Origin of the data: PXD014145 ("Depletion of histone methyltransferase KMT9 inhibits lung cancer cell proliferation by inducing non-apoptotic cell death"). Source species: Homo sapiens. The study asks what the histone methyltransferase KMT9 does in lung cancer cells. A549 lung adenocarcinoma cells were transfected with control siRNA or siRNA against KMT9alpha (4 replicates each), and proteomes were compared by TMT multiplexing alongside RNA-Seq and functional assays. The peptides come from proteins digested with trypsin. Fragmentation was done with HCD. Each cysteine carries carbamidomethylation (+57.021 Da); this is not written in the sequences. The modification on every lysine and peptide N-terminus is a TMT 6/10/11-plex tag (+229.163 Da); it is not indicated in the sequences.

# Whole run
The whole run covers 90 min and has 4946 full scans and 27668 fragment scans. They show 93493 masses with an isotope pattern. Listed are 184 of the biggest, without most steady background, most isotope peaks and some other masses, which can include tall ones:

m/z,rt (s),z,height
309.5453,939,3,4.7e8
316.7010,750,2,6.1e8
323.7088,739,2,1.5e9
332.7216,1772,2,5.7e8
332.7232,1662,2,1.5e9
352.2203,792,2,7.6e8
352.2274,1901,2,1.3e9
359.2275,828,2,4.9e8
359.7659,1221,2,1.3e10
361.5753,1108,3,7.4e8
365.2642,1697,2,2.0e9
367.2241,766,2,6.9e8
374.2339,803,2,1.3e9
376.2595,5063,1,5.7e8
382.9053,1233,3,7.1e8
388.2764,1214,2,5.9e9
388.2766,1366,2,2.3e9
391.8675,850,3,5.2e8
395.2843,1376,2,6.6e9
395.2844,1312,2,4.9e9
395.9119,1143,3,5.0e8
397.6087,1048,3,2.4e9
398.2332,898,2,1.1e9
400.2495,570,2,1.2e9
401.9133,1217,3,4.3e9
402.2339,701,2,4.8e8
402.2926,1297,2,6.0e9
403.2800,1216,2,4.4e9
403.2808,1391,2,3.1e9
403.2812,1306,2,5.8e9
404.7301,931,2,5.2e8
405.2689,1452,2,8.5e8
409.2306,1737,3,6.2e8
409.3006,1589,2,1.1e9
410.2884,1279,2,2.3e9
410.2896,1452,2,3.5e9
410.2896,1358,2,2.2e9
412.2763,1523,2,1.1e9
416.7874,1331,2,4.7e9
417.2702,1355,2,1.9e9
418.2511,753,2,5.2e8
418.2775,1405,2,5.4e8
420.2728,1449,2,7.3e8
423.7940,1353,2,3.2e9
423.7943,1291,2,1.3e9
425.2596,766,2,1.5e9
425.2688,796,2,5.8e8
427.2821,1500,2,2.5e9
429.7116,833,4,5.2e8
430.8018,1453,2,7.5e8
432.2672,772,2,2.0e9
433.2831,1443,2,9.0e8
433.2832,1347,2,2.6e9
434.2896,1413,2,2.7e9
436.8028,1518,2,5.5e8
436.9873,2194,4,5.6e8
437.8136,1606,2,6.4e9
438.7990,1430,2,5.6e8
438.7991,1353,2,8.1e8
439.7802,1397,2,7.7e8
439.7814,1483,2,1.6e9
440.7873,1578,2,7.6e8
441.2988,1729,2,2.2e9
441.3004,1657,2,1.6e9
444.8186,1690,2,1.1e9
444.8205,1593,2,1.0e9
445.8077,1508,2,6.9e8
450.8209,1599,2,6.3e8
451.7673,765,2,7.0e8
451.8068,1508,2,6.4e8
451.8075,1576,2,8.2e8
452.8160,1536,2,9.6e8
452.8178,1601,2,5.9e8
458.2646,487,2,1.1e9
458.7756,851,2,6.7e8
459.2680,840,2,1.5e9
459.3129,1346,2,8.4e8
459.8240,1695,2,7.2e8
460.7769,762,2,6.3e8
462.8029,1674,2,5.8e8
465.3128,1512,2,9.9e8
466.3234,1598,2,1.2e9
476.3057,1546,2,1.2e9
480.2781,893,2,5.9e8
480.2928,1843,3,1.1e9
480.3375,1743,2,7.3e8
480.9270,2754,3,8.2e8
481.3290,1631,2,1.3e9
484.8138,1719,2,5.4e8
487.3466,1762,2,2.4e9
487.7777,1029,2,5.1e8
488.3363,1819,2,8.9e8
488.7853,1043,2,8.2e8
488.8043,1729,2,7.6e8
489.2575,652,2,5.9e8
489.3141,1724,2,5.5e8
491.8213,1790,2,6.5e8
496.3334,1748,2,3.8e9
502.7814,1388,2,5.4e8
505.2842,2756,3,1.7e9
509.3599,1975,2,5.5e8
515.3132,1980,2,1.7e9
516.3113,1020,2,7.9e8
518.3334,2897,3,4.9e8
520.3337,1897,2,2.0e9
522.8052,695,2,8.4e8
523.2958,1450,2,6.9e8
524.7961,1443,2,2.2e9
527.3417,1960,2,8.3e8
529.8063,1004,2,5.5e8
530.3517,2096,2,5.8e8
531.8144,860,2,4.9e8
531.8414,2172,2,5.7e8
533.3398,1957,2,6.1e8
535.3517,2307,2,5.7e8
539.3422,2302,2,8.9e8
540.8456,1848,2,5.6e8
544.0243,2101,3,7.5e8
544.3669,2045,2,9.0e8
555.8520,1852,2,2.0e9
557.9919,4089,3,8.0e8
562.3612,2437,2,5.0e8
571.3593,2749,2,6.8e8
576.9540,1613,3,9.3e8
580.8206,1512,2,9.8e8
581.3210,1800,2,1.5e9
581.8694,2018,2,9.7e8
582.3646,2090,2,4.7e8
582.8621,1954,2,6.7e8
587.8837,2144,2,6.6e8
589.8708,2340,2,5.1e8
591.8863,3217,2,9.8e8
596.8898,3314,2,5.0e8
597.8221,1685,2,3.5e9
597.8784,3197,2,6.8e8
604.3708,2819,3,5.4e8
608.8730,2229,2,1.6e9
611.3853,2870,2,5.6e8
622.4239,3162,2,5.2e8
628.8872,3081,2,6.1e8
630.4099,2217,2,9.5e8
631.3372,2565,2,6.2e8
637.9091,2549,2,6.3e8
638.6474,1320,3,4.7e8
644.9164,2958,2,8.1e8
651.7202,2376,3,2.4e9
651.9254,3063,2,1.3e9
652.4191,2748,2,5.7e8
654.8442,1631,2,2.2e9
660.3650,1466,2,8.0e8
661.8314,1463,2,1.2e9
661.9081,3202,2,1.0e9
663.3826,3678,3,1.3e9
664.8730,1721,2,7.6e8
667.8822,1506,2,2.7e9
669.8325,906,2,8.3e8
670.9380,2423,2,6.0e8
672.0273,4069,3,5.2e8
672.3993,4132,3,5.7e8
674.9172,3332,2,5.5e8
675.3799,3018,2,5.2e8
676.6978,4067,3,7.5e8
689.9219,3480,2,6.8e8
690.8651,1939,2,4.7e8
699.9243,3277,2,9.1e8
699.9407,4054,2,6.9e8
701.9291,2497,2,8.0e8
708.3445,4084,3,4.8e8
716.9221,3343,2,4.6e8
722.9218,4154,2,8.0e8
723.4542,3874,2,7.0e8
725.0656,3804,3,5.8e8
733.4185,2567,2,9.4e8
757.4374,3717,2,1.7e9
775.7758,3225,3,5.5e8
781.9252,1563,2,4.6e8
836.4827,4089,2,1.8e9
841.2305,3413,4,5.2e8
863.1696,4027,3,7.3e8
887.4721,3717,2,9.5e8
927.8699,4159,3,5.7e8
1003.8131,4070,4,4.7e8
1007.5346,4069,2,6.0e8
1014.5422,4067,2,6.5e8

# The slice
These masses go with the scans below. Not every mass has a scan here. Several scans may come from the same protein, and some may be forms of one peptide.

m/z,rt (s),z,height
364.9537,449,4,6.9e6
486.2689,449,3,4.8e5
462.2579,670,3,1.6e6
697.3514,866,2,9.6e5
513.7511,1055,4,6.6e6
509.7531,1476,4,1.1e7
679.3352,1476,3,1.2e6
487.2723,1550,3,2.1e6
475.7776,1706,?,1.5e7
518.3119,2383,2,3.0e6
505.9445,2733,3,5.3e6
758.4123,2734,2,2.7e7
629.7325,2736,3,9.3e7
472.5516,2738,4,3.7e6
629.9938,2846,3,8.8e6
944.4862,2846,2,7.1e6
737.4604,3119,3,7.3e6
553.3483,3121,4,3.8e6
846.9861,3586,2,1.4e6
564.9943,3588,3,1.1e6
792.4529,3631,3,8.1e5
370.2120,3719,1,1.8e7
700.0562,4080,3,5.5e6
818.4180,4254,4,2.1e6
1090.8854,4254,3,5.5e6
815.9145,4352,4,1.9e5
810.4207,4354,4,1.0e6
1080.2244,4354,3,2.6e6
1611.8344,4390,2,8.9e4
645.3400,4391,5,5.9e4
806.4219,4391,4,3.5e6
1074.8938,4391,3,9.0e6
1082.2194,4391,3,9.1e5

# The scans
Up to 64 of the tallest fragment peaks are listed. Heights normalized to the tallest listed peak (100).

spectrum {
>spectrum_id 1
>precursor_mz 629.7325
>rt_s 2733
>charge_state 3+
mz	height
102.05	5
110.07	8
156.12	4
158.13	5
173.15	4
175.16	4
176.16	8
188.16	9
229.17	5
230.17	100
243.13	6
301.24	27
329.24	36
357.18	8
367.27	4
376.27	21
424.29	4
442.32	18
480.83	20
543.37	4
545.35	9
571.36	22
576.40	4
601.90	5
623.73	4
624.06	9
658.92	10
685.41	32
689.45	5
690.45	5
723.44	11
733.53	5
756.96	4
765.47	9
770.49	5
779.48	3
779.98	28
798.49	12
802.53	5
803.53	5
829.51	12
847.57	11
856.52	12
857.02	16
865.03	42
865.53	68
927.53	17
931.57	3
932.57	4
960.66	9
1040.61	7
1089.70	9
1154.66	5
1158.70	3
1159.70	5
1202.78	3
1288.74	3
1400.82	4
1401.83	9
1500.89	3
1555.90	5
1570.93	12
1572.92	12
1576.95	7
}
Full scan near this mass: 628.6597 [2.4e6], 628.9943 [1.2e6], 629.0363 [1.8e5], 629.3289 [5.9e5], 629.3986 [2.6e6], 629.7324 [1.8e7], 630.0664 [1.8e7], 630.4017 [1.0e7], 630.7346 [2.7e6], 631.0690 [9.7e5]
Labelled peaks:
y1	376.27
y2	733.53
y2++	367.27
y3	847.57
y3++	424.29
y4	960.66
y4++	480.83
y5	1089.70
y5++	545.35
y6	1202.78
y6++	601.90
y7++	658.92
y8++	723.44
y9++	779.98
b1	329.24
b2	442.32
b3	571.36
b4	685.41
b5	798.49
b6	927.53
b7	1040.61
b8	1154.66
a1	301.24
a3	543.37
a5	770.49
p-H2O+++	623.73
p-NH3+++	624.06
internal-LE	243.13
internal-LEN	357.18
imm E	102.05
cleaved tag	230.17
Sequence: VLENIELNKK [very strong, 99%]

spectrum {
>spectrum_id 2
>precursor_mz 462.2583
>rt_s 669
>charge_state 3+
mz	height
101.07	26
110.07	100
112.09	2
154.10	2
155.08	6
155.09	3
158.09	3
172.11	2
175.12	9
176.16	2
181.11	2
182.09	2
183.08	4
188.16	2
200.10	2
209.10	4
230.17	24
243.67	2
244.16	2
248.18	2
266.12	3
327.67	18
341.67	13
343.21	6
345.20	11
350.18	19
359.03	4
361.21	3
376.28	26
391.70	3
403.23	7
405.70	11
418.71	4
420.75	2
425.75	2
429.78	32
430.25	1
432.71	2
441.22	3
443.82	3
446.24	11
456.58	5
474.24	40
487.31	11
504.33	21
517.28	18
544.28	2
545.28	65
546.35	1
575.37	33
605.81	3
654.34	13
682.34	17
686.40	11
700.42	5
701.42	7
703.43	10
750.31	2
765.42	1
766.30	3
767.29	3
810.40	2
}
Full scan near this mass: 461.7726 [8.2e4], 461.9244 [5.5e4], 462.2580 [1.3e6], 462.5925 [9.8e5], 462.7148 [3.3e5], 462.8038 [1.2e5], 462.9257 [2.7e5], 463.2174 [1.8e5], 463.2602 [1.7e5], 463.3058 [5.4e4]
Labelled peaks:
y1	376.28
y2	504.33
y3	575.37
y4	703.43
y5++	420.75
b1	345.20
b2	474.24
b3	545.28
b4	682.34
b4++	341.67
b5	810.40
b5++	405.70
b6++	441.22
y2-NH3	487.31
y2-NH3++	244.16
y4-NH3	686.40
b6-NH3++	432.71
a2	446.24
a3	517.28
a4	654.34
p-NH3+++	456.58
internal-QA-CO	172.11
internal-AH-CO	181.11
internal-QA	200.10
internal-AH	209.10
internal-HQ	266.12
imm Q	101.07
imm H	110.07
cleaved tag	230.17
Sequence: DEAHQAQK [very strong, 99%]

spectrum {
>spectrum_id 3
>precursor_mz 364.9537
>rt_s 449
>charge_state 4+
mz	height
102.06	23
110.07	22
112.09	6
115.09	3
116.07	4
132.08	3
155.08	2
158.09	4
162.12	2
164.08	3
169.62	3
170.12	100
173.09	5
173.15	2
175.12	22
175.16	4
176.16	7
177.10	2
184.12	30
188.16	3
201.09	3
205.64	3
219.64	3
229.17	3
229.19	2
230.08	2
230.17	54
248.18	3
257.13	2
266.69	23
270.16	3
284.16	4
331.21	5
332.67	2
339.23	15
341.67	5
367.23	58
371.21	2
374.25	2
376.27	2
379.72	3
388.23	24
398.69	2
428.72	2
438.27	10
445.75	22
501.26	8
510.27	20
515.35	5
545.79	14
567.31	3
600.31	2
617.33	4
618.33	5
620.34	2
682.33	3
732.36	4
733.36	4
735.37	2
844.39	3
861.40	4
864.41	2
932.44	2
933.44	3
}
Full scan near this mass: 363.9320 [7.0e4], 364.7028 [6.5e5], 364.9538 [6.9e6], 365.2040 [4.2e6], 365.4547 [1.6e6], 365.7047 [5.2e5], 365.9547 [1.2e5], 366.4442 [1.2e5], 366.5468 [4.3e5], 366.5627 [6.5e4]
Labelled peaks:
y1	175.12
y2++	266.69
y3++	331.21
y4++	388.23
y5++	445.75
y6++	510.27
y7++	545.79
b1	367.23
b1++	184.12
b2	438.27
b2++	219.64
b3	567.31
b3++	284.16
b4	682.33
b4++	341.67
b5++	398.69
y1-NH3	158.09
y2-NH3	515.35
y4-NH3++	379.72
y6-H2O++	501.26
b4-H2O++	332.67
a1	339.23
internal-AE-CO	173.09
internal-AE	201.09
internal-DN	230.08
imm E	102.06
imm H	110.07
imm R-NH3	112.09
cleaved tag	230.17
Sequence: HAEDNEKR [very strong, 99%]

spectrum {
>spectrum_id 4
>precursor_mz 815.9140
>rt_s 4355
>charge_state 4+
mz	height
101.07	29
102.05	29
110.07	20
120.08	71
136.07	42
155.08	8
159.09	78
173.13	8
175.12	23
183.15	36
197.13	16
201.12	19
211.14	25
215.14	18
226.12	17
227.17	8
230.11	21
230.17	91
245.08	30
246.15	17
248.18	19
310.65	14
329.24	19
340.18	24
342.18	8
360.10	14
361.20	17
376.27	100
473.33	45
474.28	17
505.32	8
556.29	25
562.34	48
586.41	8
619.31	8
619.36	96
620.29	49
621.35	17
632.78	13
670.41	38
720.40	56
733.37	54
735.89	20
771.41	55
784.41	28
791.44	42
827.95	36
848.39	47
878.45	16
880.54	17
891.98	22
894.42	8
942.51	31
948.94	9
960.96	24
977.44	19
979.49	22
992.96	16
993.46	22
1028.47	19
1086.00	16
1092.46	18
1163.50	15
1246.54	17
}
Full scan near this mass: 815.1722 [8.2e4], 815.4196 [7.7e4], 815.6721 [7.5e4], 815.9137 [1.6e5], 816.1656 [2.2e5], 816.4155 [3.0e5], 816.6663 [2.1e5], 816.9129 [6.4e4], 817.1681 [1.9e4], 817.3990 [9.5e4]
Labelled peaks: none
Sequence: unidentified

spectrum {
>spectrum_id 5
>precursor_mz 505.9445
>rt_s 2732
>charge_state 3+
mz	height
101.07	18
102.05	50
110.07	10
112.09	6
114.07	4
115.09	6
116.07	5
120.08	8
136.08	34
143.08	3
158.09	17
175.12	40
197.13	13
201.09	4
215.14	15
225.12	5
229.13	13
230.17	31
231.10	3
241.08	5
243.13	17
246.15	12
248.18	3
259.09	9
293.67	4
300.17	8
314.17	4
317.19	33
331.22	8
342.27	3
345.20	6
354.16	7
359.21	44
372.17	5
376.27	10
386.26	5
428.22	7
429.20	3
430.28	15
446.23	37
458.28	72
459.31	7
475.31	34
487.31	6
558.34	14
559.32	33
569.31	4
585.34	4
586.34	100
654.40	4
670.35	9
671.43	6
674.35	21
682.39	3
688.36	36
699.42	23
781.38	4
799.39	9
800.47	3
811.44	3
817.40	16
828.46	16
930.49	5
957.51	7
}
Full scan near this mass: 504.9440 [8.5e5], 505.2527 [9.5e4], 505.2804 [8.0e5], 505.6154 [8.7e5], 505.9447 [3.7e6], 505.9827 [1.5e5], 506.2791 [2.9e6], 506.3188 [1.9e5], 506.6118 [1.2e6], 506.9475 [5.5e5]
Labelled peaks:
y1	175.12
y2	246.15
y3	317.19
y4	446.23
y5	559.32
y6	688.36
y7	817.40
y8	930.49
b1	359.21
b2	458.28
b3	586.34
b4	699.42
b5	828.46
b6	957.51
y1-NH3	158.09
y2-NH3	229.13
y3-NH3	300.17
y4-H2O	428.22
y4-NH3	429.20
y6-H2O	670.35
y7-H2O	799.39
b3-NH3	569.31
b4-NH3	682.39
b5-NH3	811.44
a1	331.22
a2	430.28
a3	558.34
a4	671.43
a5	800.47
internal-AA-CO	115.09
internal-AA	143.08
internal-EA	201.09
internal-LE-CO	215.14
internal-LE-H2O	225.12
internal-EE-CO	231.10
internal-EE-H2O	241.08
internal-LE	243.13
internal-EE	259.09
internal-LEA	314.17
internal-LEE-H2O	354.16
internal-LEE	372.17
imm Q	101.07
imm E	102.05
imm R-NH3	112.09
cleaved tag	230.17
Sequence: EVQLEELEAAR [very strong, 99%]

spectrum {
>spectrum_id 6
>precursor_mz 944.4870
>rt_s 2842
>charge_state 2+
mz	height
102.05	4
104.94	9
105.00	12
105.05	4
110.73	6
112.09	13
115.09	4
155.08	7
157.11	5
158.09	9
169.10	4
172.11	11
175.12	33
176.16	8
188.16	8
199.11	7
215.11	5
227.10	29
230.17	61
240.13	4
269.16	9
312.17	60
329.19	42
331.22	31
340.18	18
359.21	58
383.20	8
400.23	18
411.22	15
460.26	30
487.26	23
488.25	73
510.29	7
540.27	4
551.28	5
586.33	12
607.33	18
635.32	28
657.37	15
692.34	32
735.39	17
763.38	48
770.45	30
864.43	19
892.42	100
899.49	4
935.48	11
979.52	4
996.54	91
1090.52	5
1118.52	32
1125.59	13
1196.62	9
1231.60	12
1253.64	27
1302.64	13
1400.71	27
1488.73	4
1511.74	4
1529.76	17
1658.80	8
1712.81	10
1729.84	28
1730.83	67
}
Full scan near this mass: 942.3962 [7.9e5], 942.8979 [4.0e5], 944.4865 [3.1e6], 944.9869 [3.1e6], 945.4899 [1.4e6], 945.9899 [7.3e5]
Labelled peaks:
y1	175.12
y3	329.19
y4	400.23
y5	487.26
y6	586.33
y7	657.37
y8	770.45
y9	899.49
y10	996.54
y11	1125.59
y12	1196.62
y13	1253.64
y14	1400.71
y15	1529.76
b1	359.21
b2	488.25
b3	635.32
b4	692.34
b5	763.38
b6	892.42
b8	1118.52
b9	1231.60
b10	1302.64
b12	1488.73
y1-H2O	157.11
y1-NH3	158.09
y2-NH3	215.11
y3-NH3	312.17
y4-NH3	383.20
y10-NH3	979.52
y15-H2O	1511.74
a1	331.22
a2	460.26
a3	607.33
a5	735.39
a6	864.43
a8	1090.52
p-H2O++	935.48
internal-PG	155.08
internal-AP	169.10
internal-EP-CO	199.11
internal-EP	227.10
internal-PEL	340.18
internal-PELA	411.22
internal-PELAV	510.29
imm E	102.05
imm R-NH3	112.09
cleaved tag	230.17
Sequence: EEFGAEPELAVSAPGR [very strong, 99%]

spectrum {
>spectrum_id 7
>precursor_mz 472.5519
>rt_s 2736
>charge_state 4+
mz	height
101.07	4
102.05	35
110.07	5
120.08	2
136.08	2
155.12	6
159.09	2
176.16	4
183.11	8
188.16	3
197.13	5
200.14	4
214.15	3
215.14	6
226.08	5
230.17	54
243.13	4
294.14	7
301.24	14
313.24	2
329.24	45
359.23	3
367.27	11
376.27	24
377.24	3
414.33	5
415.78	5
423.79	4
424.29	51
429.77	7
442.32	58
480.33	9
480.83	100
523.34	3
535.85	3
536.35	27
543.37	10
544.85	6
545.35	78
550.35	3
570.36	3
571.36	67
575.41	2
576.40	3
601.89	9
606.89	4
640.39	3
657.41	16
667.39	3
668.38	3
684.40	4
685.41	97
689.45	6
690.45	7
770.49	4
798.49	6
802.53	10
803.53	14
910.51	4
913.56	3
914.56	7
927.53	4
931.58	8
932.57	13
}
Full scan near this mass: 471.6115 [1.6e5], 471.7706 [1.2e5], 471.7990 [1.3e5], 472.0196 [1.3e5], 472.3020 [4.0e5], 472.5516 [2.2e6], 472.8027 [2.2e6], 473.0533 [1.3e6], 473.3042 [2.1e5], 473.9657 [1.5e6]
The same neutral mass as scan 1, in a different charge state and at about the same time. The peaks in common include scan 1's b5, b6, y1, y2++, y3++, y4++, y5++ and y6++.
Labelled peaks:
y1	376.27
y2++	367.27
y3++	424.29
y4++	480.83
y5++	545.35
y6++	601.89
b1	329.24
b2	442.32
b3	571.36
b4	685.41
b5	798.49
b6	927.53
y3-NH3++	415.78
y5-H2O++	536.35
b4-H2O	667.39
b4-NH3	668.38
b6-NH3	910.51
a1	301.24
a2	414.33
a3	543.37
a4	657.41
a5	770.49
internal-LE-CO	215.14
internal-LE	243.13
imm E	102.05
cleaved tag	230.17
Sequence: VLENIELNKK [very strong, 99%]

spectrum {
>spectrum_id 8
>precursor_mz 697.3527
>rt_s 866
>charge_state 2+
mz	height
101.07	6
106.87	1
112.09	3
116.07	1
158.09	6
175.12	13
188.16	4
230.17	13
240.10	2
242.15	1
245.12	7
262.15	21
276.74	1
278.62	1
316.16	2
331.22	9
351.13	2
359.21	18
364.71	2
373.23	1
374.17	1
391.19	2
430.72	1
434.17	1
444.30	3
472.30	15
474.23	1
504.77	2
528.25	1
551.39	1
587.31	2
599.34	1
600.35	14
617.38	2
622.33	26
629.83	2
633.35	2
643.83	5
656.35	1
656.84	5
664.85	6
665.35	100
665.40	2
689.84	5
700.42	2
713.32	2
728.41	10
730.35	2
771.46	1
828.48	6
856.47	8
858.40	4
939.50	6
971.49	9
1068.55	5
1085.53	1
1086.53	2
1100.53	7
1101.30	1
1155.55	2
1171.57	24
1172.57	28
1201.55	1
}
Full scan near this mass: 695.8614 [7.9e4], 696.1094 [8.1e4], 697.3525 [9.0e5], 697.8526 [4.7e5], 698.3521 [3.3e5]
Labelled peaks:
y1	175.12
y2	262.15
y3	391.19
b1	359.21
b2	472.30
b3	600.35
b4	728.41
b5	856.47
y1-NH3	158.09
y2-NH3	245.12
y4-CH4SO	474.23
y6-CH4SO	730.35
y7-CH4SO	858.40
y8-CH4SO	971.49
b6-CH4SO	939.50
b7-CH4SO	1068.55
a1	331.22
a2	444.30
a4	700.42
a5	828.48
p-CH4SO++	665.35
imm Q	101.07
imm R-NH3	112.09
cleaved tag	230.17
Sequence: EIQQQM(+15.99)ESR [very strong, 99%]

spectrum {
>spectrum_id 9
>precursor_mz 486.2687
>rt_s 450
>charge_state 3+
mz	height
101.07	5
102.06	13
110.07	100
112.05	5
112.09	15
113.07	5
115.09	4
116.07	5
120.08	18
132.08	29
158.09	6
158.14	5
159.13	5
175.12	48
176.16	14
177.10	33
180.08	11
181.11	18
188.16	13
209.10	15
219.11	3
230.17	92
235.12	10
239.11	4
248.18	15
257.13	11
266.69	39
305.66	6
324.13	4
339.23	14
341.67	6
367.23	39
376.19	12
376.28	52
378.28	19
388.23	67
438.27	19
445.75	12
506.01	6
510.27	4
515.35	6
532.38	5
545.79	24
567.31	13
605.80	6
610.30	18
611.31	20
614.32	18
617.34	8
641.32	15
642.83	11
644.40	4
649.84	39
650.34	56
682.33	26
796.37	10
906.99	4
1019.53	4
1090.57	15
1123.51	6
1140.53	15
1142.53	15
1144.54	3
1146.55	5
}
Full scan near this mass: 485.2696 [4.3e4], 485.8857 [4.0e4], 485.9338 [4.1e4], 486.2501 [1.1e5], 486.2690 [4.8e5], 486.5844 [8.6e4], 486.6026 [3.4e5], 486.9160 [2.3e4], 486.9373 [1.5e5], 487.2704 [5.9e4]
The same neutral mass as scan 3, at another charge and at about the same time. The peaks in common include scan 3's b4, b4++, y1, y2++, y4++, y5++, y6++ and y7++.
Labelled peaks:
y1	175.12
y2	532.38
y2++	266.69
y4++	388.23
y5++	445.75
y6	1019.53
y6++	510.27
y7	1090.57
y7++	545.79
b1	367.23
b2	438.27
b3	567.31
b4	682.33
b4++	341.67
b5	796.37
y1-NH3	158.09
y2-NH3	515.35
y3-NH3	644.40
a1	339.23
imm E	102.06
imm H	110.07
imm R-NH3	112.09
cleaved tag	230.17
Sequence: HAEDNEKR [very strong, 99%]

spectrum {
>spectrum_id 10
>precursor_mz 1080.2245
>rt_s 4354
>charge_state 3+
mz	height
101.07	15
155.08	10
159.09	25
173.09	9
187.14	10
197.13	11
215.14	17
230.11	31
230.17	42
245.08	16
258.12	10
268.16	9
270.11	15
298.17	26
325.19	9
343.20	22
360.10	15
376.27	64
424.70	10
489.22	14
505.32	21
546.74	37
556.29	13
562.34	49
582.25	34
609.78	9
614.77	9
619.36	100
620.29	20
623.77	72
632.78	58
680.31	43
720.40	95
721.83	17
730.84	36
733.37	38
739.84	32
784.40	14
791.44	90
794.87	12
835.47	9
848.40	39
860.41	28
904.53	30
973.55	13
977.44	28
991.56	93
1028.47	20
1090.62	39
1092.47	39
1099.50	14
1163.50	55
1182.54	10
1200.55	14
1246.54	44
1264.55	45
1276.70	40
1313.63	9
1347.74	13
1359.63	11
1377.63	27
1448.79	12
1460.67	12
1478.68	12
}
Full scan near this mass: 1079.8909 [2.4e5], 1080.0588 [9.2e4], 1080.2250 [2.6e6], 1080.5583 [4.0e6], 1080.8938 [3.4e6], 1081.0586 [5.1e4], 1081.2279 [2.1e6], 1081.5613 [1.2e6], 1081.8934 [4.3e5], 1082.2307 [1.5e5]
Labelled peaks:
y1	376.27
y2	505.32
y3	562.34
y4	619.36
y5	720.40
y6	791.44
y7	904.53
y8	991.56
y9	1090.62
y10	1276.70
y11	1347.74
y12	1448.79
b3	620.29
b4	733.37
b5	848.40
b6	977.44
b7	1092.47
b8	1163.50
b9	1264.55
b10	1377.63
b11	1478.68
y8-H2O	973.55
b3-CH4SO	556.29
b5-CH4SO	784.40
b7-CH4SO	1028.47
b8-CH4SO	1099.50
b9-CH4SO	1200.55
b9-H2O	1246.54
b10-CH4SO	1313.63
b10-H2O	1359.63
b11-H2O	1460.67
internal-AT-H2O	155.08
internal-AT	173.09
internal-TL-CO	187.14
internal-TL-H2O	197.13
internal-TL	215.14
internal-TQ	230.11
internal-DE	245.08
internal-AW	258.12
internal-LTQ-H2O	325.19
internal-LTQ	343.20
internal-DED	360.10
imm Q	101.07
imm W	159.09
cleaved tag	230.17
Sequence: M(+15.99)QDLDEDATLTQLATAWVSLATGGEK [very strong, 99%]

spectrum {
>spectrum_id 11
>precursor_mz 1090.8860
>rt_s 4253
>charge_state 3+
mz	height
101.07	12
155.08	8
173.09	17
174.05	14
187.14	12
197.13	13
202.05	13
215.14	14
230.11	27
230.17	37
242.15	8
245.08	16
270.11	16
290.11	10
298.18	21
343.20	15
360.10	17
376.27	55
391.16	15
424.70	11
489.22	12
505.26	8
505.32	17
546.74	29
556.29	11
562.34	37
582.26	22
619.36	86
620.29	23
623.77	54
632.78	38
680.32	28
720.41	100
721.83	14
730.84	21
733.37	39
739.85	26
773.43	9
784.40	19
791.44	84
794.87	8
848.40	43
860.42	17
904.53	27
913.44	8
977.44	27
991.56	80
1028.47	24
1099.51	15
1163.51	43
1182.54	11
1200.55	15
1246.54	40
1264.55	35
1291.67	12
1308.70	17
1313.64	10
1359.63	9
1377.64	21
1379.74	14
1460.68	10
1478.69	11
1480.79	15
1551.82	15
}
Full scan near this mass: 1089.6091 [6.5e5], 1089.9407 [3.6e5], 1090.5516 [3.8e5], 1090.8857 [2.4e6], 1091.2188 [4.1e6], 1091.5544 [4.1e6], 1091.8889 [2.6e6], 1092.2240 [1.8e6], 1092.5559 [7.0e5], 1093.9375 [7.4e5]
Compared with scan 10, this peptide measures about 31.98 Da heavier. Shared peaks include that scan's y1, y2, y3, y4, y5, y6, y7 and y8. Shifted by that mass: that scan's y10 to 1308.70, y11 to 1379.74, y12 to 1480.79.
Labelled peaks:
y1	376.27
y2	505.32
y3	562.34
y4	619.36
y5	720.41
y6	791.44
y7	904.53
y8	991.56
y10	1308.70
y11	1379.74
y12	1480.79
y13	1551.82
b2	505.26
b3	620.29
b4	733.37
b5	848.40
b6	977.44
b8	1163.51
b9	1264.55
b10	1377.64
b11	1478.69
y6-H2O	773.43
y10-NH3	1291.67
b3-CH4SO	556.29
b5-CH4SO	784.40
b6-CH4SO	913.44
b7-CH4SO	1028.47
b8-CH4SO	1099.51
b9-CH4SO	1200.55
b9-H2O	1246.54
b10-CH4SO	1313.64
b10-H2O	1359.63
b11-H2O	1460.68
internal-AT-H2O	155.08
internal-AT	173.09
internal-TL-CO	187.14
internal-TL-H2O	197.13
internal-TL	215.14
internal-TQ	230.11
internal-QL	242.15
internal-DE	245.08
internal-AW(+31.99)	290.11
internal-LTQ	343.20
internal-DED	360.10
internal-TAW(+31.99)	391.16
imm Q	101.07
cleaved tag	230.17
Sequence: M(+15.99)QDLDEDATLTQLATAW(+31.99)VSLATGGEK [strong, 90%]

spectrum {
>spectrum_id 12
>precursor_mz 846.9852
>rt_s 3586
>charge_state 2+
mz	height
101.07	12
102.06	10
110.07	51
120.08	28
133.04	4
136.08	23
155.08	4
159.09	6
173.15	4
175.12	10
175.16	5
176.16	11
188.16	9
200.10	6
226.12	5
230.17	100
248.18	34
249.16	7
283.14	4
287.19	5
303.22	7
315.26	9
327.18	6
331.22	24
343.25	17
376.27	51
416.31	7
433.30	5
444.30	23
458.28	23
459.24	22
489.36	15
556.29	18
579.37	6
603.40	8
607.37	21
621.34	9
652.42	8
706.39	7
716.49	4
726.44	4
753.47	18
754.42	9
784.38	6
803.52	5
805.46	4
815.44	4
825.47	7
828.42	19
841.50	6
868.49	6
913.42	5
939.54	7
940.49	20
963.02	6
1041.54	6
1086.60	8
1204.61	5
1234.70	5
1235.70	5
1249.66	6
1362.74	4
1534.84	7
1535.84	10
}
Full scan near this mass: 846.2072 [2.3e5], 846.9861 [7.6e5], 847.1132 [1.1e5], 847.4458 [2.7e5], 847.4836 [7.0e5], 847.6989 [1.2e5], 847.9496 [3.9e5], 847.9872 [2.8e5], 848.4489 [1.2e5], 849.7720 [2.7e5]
Labelled peaks:
y1	376.27
y2	489.36
y3	652.42
y4	753.47
y5	868.49
y6	939.54
y7	1086.60
y8	1249.66
y9	1362.74
b1	331.22
b2	444.30
b3	607.37
b5	825.47
b6	940.49
b7	1041.54
b8	1204.61
a1	303.22
a2	416.31
a3	579.37
imm F	120.08
imm Y	136.08
cleaved tag	230.17
Sequence: TLYFADTYLK [very strong, 99%]

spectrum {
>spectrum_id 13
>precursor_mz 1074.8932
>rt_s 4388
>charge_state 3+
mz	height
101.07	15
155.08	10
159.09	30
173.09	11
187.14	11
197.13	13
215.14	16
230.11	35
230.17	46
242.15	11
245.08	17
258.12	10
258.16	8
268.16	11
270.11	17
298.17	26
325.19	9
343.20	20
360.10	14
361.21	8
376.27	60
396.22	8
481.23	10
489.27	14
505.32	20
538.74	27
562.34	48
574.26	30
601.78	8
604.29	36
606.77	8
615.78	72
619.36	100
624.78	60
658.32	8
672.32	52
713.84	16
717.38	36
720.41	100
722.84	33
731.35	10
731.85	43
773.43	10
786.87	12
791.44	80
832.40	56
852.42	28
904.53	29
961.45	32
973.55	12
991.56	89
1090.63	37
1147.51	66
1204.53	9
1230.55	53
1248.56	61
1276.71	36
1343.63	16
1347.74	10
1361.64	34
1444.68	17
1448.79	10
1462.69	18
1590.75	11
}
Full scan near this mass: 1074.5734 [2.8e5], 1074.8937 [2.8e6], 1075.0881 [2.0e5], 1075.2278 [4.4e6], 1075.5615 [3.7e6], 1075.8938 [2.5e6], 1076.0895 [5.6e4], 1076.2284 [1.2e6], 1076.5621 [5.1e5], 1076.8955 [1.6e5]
Compared with scan 10, this peptide measures about 15.99 Da lighter. The peaks in common include scan 10's y5, y6, y7, y8, y9, y10, y11 and y12. Shifted by that mass: that scan's b3 to 604.29, b4 to 717.38, b5 to 832.40, b6 to 961.45, b8 to 1147.51.
Labelled peaks:
y1	376.27
y2	505.32
y3	562.34
y4	619.36
y5	720.41
y6	791.44
y6++	396.22
y7	904.53
y8	991.56
y9	1090.63
y10	1276.71
y11	1347.74
y12	1448.79
b1	361.21
b2	489.27
b3	604.29
b4	717.38
b5	832.40
b6	961.45
b8	1147.51
b9	1248.56
b10	1361.64
b11	1462.69
b12	1590.75
y6-H2O	773.43
y8-H2O	973.55
b9-H2O	1230.55
b10-H2O	1343.63
b11-H2O	1444.68
internal-AT-H2O	155.08
internal-AT	173.09
internal-TL-CO	187.14
internal-TL-H2O	197.13
internal-TL	215.14
internal-TQ	230.11
internal-QL	242.15
internal-DE	245.08
internal-AW	258.12
internal-LTQ-H2O	325.19
internal-LTQ	343.20
internal-DED	360.10
imm Q	101.07
imm W	159.09
cleaved tag	230.17
Sequence: MQDLDEDATLTQLATAWVSLATGGEK [very strong, 99%]

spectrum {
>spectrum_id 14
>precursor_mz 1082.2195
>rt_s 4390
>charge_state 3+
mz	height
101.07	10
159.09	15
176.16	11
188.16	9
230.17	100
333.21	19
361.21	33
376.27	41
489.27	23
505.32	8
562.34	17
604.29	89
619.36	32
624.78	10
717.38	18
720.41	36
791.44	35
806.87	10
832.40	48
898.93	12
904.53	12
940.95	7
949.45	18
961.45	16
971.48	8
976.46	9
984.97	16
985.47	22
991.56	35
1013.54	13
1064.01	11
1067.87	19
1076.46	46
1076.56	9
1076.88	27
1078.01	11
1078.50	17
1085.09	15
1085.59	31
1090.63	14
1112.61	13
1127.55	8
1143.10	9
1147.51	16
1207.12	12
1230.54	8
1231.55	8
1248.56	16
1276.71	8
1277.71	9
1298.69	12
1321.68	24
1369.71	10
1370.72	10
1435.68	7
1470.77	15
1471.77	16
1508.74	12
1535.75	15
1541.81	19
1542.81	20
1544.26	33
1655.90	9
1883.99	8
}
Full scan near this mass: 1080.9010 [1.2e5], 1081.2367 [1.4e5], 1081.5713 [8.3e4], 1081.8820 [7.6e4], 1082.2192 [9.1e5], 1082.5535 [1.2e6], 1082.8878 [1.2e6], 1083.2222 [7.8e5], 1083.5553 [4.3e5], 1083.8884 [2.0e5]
Labelled peaks: none
Sequence: unassigned

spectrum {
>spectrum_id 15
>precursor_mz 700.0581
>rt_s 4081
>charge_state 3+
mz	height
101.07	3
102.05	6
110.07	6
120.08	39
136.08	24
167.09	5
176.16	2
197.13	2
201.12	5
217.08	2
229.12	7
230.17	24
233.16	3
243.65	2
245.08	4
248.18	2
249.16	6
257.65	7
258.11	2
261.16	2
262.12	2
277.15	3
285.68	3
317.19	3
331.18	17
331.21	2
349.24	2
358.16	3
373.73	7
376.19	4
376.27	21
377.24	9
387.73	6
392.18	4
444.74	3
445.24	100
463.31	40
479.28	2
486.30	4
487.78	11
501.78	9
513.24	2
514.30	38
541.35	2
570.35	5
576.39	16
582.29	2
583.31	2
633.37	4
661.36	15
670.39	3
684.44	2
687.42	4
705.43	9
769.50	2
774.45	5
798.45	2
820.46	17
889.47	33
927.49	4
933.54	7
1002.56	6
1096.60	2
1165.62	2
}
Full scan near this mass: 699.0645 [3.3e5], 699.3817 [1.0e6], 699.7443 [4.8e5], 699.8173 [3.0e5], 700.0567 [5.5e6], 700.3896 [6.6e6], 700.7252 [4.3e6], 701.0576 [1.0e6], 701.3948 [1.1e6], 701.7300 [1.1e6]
Labelled peaks:
y1	376.27
y2	463.31
y3	576.39
y4	705.43
y5	820.46
y6	933.54
y7	1096.60
b1	377.24
b2	514.30
b2++	257.65
b3	661.36
b3++	331.18
b4	774.45
b4++	387.73
b5	889.47
b5++	445.24
b6	1002.56
b6++	501.78
b7	1165.62
b7++	583.31
y4-H2O	687.42
a1	349.24
a2	486.30
a3	633.37
internal-LS	201.12
internal-DE-CO	217.08
internal-ID	229.12
internal-FI-CO	233.16
internal-DE	245.08
internal-IY-CO	249.16
internal-FI	261.16
internal-IY	277.15
internal-LDE	358.16
internal-FID	376.19
internal-DIY	392.18
internal-HFID	513.24
imm E	102.05
imm H	110.07
imm F	120.08
imm Y	136.08
cleaved tag	230.17
Sequence: FHFIDIYLDELSK [very strong, 99%]

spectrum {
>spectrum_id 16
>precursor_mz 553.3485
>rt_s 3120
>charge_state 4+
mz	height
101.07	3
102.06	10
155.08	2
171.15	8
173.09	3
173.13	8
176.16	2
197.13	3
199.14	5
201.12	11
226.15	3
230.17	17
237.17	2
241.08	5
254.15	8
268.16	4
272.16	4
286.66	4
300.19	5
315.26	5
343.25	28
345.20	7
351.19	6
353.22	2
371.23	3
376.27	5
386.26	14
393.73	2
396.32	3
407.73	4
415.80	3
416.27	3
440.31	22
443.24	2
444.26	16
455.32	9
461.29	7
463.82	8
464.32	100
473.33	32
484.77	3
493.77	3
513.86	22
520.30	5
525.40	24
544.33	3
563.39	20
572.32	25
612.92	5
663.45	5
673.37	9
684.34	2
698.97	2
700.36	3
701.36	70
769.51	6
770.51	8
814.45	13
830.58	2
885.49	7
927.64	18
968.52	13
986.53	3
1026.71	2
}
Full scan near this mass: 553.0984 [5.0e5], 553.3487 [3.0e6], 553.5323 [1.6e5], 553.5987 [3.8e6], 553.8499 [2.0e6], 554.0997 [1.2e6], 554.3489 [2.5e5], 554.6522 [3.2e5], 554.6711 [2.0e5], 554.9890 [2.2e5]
Labelled peaks:
y1	376.27
y2	473.33
y2++	237.17
y3	830.58
y3++	415.80
y4	927.64
y4++	464.32
y5	1026.71
y5++	513.86
y6++	563.39
y7++	612.92
y8++	663.45
y9++	698.97
b1	345.20
b2	444.26
b3	572.32
b4	701.36
b5	814.45
b6	885.49
b7	986.53
y2-H2O	455.32
b4-NH3	684.34
b7-H2O	968.52
a2	416.27
a3	544.33
a4	673.37
internal-AT-H2O	155.08
internal-VV-CO	171.15
internal-AT	173.09
internal-TV-CO	173.13
internal-VP	197.13
internal-VV	199.14
internal-TV	201.12
internal-ATV-H2O	254.15
internal-ATV	272.16
internal-TVV	300.19
internal-ATVV	371.23
imm Q	101.07
imm E	102.06
cleaved tag	230.17
Sequence: DVQEIATVVVPKPK [very strong, 99%]

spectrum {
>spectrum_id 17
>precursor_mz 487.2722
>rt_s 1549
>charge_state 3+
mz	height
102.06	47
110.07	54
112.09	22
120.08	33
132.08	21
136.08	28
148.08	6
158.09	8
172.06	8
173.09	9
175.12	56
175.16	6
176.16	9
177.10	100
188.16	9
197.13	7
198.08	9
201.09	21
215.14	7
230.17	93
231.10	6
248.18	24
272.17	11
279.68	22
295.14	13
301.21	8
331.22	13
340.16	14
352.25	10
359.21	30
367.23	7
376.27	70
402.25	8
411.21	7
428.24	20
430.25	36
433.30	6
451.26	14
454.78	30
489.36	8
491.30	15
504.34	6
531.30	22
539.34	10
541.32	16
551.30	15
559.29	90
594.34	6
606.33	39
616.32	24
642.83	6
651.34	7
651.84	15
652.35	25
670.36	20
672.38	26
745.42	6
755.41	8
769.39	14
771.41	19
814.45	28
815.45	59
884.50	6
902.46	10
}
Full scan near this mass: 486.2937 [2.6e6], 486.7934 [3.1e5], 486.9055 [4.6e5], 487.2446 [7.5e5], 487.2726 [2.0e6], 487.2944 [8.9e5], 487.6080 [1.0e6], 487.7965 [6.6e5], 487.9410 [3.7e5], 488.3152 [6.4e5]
Labelled peaks:
y1	175.12
y2	331.22
y4++	279.68
y7++	451.26
y9++	551.30
b1	359.21
b2	430.25
b3	559.29
b4	672.38
b6	902.46
y1-NH3	158.09
y3-NH3	428.24
y4-NH3	541.32
y5-NH3	670.36
y6-NH3	771.41
y7-NH3	884.50
b5-H2O	755.41
a2	402.25
a3	531.30
imm E	102.06
imm R-NH3	112.09
cleaved tag	230.17
Sequence: EAELTEINRR [very strong, 99%]

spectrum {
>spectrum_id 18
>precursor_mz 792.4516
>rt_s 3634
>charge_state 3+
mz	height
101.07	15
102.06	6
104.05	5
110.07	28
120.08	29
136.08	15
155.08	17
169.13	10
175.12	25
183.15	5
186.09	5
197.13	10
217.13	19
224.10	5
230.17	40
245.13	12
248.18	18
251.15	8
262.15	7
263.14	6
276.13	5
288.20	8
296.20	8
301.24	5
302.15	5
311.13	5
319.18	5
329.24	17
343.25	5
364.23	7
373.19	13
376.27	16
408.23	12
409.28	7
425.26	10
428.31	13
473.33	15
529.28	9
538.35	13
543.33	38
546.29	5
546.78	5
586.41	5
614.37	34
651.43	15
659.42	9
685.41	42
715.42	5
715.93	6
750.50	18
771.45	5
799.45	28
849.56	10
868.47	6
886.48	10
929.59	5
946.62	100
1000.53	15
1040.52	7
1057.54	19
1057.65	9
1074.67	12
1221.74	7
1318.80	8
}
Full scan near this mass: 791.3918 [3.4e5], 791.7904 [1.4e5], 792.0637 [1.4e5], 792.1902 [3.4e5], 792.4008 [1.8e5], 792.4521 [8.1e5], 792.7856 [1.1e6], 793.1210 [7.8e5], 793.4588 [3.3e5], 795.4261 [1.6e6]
Labelled peaks:
y1	175.12
y2	288.20
y3	425.26
y4	538.35
y5	651.43
y6	750.50
y7	849.56
y8	946.62
y9	1074.67
y10	1221.74
y11	1318.80
b1	329.24
b2	428.31
b3	543.33
b4	614.37
b5	685.41
b6	799.45
b7	886.48
b8	1000.53
b9	1057.54
y3-NH3	408.23
y8-NH3	929.59
y9-NH3	1057.65
b7-H2O	868.47
b9-NH3	1040.52
a1	301.24
a6	771.45
internal-GP	155.08
internal-PV-CO	169.13
internal-AN	186.09
internal-PV	197.13
internal-PF-CO	217.13
internal-PF	245.13
internal-LH	251.15
internal-FQ	276.13
internal-PVV	296.20
internal-GPF	302.15
internal-LLH	364.23
internal-PFQ	373.19
internal-PVVL	409.28
internal-PVVLLH	659.42
imm Q	101.07
imm H	110.07
imm F	120.08
cleaved tag	230.17
Sequence: VVDAANSNGPFQPVVLLHIR [very strong, 99%]

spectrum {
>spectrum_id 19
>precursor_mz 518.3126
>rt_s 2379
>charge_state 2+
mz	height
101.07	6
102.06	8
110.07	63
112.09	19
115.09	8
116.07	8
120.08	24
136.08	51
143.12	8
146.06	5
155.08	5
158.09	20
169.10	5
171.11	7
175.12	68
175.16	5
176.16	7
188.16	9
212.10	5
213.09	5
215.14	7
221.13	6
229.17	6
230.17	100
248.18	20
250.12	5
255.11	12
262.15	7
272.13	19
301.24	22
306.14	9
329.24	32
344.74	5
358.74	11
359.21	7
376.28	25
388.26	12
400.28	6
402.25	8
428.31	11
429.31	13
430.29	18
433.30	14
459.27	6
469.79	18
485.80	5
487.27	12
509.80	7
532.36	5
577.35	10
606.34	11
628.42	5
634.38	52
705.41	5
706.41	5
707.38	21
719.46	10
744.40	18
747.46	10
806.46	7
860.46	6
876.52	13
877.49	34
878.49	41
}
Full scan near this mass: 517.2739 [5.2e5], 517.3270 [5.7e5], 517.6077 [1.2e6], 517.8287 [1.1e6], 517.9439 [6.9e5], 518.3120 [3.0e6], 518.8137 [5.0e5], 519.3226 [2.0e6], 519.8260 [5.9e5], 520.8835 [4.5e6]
Labelled peaks:
y1	175.12
y4	459.27
y5	606.34
y6	707.38
b1	329.24
b2	430.29
b3	577.35
b4	634.38
b5	747.46
y1-NH3	158.09
y2-NH3	272.13
a1	301.24
a5	719.46
p-NH3++	509.80
internal-TFG	306.14
imm R-NH3	112.09
imm F	120.08
cleaved tag	230.17
Sequence: VTFGLNR [very strong, 99%]

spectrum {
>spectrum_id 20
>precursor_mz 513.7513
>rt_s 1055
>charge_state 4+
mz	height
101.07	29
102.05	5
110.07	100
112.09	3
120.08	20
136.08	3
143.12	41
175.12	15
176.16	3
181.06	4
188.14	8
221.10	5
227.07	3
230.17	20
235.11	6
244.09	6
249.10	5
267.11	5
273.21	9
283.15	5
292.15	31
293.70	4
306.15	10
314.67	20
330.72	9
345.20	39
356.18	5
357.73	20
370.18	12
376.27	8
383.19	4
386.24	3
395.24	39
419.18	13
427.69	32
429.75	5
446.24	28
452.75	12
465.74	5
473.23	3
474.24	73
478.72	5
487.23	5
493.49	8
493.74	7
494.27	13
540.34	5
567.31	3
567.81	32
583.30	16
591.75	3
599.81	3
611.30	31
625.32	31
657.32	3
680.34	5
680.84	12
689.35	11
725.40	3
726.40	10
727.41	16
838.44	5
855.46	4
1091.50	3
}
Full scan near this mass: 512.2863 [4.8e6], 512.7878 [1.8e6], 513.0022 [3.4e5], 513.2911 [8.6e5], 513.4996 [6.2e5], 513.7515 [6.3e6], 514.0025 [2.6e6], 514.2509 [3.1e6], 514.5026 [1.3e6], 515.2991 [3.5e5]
Labelled peaks:
y1	175.12
y3++	330.72
y4++	395.24
y5++	452.75
y7++	599.81
y8++	657.32
b1	345.20
b2	474.24
b3	611.30
b3++	306.15
b4++	370.18
b5++	427.69
y4-H2O++	386.24
y7-CH4SO++	567.81
y8-CH4SO++	625.32
b5-NH3++	419.18
a2	446.24
a3	583.30
internal-QD	244.09
internal-EH-H2O	249.10
internal-EH	267.11
imm Q	101.07
imm E	102.05
imm H	110.07
imm R-NH3	112.09
imm F	120.08
cleaved tag	230.17
Sequence: DEHQDFM(+15.99)DEQKR [very strong, 99%]

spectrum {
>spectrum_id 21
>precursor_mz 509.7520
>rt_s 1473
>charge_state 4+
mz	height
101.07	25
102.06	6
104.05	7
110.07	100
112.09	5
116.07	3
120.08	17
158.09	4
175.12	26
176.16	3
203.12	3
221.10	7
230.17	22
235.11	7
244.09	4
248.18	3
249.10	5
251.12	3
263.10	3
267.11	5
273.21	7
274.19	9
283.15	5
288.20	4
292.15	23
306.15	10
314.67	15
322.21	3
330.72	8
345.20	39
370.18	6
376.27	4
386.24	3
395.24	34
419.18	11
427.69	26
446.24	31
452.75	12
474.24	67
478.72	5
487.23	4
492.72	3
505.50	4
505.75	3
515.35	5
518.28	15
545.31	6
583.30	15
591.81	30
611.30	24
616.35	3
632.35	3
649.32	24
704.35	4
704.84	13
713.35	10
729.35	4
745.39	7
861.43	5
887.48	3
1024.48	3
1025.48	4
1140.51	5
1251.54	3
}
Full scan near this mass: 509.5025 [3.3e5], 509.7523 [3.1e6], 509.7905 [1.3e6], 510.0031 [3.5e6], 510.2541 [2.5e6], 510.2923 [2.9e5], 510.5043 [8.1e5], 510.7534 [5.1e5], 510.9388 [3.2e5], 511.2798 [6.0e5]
Relative to scan 20, the neutral mass is about 16.00 Da lighter. The peaks in common include that scan's b3, b3++, b4++, b5++, y1, y3++, y4++ and y5++. Shifted by that mass, divided by the ion's charge: that scan's y7++ to 591.81, y8++ to 649.32.
Labelled peaks:
y1	175.12
y3++	330.72
y4++	395.24
y5++	452.75
y6++	518.28
y7++	591.81
y8++	649.32
y9++	713.35
b1	345.20
b2	474.24
b3	611.30
b3++	306.15
b4++	370.18
b5++	427.69
y1-NH3	158.09
y2-NH3	515.35
y3-NH3++	322.21
y4-H2O++	386.24
y5-NH3	887.48
y9-H2O++	704.35
y9-NH3++	704.84
b5-NH3++	419.18
b6-NH3++	492.72
a2	446.24
a3	583.30
p-NH3++++	505.50
internal-DF-CO	235.11
internal-QD	244.09
internal-EH-H2O	249.10
internal-DF	263.10
internal-EH	267.11
imm Q	101.07
imm E	102.06
imm M	104.05
imm H	110.07
imm R-NH3	112.09
imm F	120.08
cleaved tag	230.17
p-NH3++++ iso1	505.75
Sequence: DEHQDFMDEQKR [very strong, 99%]

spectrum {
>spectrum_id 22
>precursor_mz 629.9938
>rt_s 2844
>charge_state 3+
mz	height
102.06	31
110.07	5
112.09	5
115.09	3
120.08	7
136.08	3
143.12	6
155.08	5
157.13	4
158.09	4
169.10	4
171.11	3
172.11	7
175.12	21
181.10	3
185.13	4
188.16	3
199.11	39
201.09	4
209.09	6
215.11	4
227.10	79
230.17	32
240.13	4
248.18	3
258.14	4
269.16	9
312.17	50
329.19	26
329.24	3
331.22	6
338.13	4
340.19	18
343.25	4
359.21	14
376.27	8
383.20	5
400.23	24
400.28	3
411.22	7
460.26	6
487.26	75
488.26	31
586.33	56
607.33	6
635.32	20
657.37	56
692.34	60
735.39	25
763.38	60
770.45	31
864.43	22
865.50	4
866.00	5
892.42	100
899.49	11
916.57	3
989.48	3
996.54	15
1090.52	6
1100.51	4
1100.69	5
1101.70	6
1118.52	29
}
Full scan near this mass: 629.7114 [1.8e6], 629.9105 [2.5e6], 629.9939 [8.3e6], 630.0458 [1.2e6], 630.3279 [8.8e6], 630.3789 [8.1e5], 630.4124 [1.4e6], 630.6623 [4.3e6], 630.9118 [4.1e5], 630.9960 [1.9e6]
The same neutral mass as scan 6, at another charge and at about the same time. Recurring here: scan 6's y3, y4, y5, y6, y7, y8, y9 and y10.
Labelled peaks:
y1	175.12
y3	329.19
y4	400.23
y5	487.26
y6	586.33
y7	657.37
y8	770.45
y9	899.49
y10	996.54
b1	359.21
b2	488.26
b3	635.32
b4	692.34
b5	763.38
b6	892.42
b7	989.48
b8	1118.52
y1-NH3	158.09
y2-NH3	215.11
y3-NH3	312.17
y4-NH3	383.20
b8-H2O	1100.51
a1	331.22
a2	460.26
a3	607.33
a5	735.39
a6	864.43
a8	1090.52
internal-AV-CO	143.12
internal-PG	155.08
internal-LA-CO	157.13
internal-AP	169.10
internal-AV	171.11
internal-LA	185.13
internal-EP-CO	199.11
internal-AE	201.09
internal-EP-H2O	209.09
internal-EP	227.10
internal-AVS-H2O	240.13
internal-AVS	258.14
internal-PEL	340.19
internal-PELA	411.22
imm E	102.06
imm R-NH3	112.09
imm F	120.08
cleaved tag	230.17
Sequence: EEFGAEPELAVSAPGR [very strong, 99%]

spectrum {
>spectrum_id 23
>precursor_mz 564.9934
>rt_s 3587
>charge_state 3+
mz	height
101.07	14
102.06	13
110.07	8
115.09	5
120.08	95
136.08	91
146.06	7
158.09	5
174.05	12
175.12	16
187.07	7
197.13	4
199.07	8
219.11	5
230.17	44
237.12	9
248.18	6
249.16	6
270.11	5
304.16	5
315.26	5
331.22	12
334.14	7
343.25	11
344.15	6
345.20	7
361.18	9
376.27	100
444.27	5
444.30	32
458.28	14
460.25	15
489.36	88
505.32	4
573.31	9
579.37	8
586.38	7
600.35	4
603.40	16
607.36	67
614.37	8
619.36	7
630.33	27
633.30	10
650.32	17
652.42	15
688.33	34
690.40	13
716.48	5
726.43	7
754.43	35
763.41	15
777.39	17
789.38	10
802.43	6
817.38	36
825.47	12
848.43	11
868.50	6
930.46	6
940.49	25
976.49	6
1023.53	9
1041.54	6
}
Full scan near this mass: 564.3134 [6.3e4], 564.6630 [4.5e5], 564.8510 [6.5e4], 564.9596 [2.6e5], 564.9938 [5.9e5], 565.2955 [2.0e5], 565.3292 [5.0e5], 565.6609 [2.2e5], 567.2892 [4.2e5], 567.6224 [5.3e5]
Same neutral mass as scan 12, at another charge and at about the same time. The peaks in common include that scan's b3, b5, b6, b7, y1, y2, y3 and y5.
Labelled peaks:
y1	376.27
y2	489.36
y3	652.42
y5	868.50
b1	331.22
b2	444.30
b3	607.36
b4	754.43
b5	825.47
b6	940.49
b7	1041.54
b7-H2O	1023.53
a3	579.37
internal-AD	187.07
internal-FA	219.11
internal-FAD	334.14
imm F	120.08
imm Y	136.08
cleaved tag	230.17
Sequence: TLYFADTYLK [very strong, 99%]
Likely co-fragmented peptide: DVEDEILWVGER (3+), giving y1 175.12, y3 361.18, b2 444.27, y4 460.25, b3 573.31, b4 688.33, b5 817.38, b6 930.46

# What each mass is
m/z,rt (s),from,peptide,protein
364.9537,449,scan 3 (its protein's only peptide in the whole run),HAEDNEKR,NOL8 (rests on one peptide)
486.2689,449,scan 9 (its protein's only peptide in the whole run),HAEDNEKR,NOL8 (rests on one peptide)
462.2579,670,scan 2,DEAHQAQK,PPP2R5C
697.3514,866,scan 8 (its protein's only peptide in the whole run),EIQQQM(+15.99)ESR,KIF3B (rests on one peptide)
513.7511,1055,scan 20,DEHQDFM(+15.99)DEQKR,MRPS33
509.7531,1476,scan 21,DEHQDFMDEQKR,MRPS33
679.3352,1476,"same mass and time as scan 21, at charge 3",DEHQDFMDEQKR,MRPS33
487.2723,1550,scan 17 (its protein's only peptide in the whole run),EAELTEINRR,PLCB3 (rests on one peptide)
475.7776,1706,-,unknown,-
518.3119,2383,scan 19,VTFGLNR,RRP1B
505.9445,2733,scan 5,EVQLEELEAAR,GALK1
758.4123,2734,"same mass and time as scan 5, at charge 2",EVQLEELEAAR,GALK1
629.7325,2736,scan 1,VLENIELNKK,EIF3L
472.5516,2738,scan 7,VLENIELNKK,EIF3L
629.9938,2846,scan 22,EEFGAEPELAVSAPGR,GALK1
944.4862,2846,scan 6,EEFGAEPELAVSAPGR,GALK1
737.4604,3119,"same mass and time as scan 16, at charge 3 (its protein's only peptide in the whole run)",DVQEIATVVVPKPK,LLPH (rests on one peptide)
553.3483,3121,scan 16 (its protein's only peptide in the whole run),DVQEIATVVVPKPK,LLPH (rests on one peptide)
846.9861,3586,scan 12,TLYFADTYLK,LLGL2
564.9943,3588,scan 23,TLYFADTYLK,LLGL2
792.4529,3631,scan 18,VVDAANSNGPFQPVVLLHIR,PPP2R5C
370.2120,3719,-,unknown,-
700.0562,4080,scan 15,FHFIDIYLDELSK,RRP1B
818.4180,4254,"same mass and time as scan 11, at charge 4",M(+15.99)QDLDEDATLTQLATAW(+31.99)VSLATGGEK,COPE
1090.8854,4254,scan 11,M(+15.99)QDLDEDATLTQLATAW(+31.99)VSLATGGEK,COPE
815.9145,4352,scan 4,unknown,-
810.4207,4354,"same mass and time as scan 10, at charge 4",M(+15.99)QDLDEDATLTQLATAWVSLATGGEK,COPE
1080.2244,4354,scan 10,M(+15.99)QDLDEDATLTQLATAWVSLATGGEK,COPE
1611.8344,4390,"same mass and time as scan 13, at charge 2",MQDLDEDATLTQLATAWVSLATGGEK,COPE
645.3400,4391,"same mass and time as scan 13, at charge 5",MQDLDEDATLTQLATAWVSLATGGEK,COPE
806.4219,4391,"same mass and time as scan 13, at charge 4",MQDLDEDATLTQLATAWVSLATGGEK,COPE
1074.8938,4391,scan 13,MQDLDEDATLTQLATAWVSLATGGEK,COPE
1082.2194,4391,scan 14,unknown,-

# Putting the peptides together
- Scans 2 and 18: 2 peptides of Serine/threonine-protein phosphatase 2A 56 kDa regulatory subunit gamma isoform (PPP2R5C, Q13362). These scans cover residues 12-31 and 477-484 of its 524 residues.
- Scans 5, 6 and 22: 2 peptides of Galactokinase (GALK1, P51570). These scans cover residues 22-37 and 257-267 of its 392 residues.
- Scans 15 and 19: 2 peptides of Ribosomal RNA processing protein 1 homolog B (RRP1B, Q14684). These scans cover residues 166-178 and 684-690 of its 758 residues.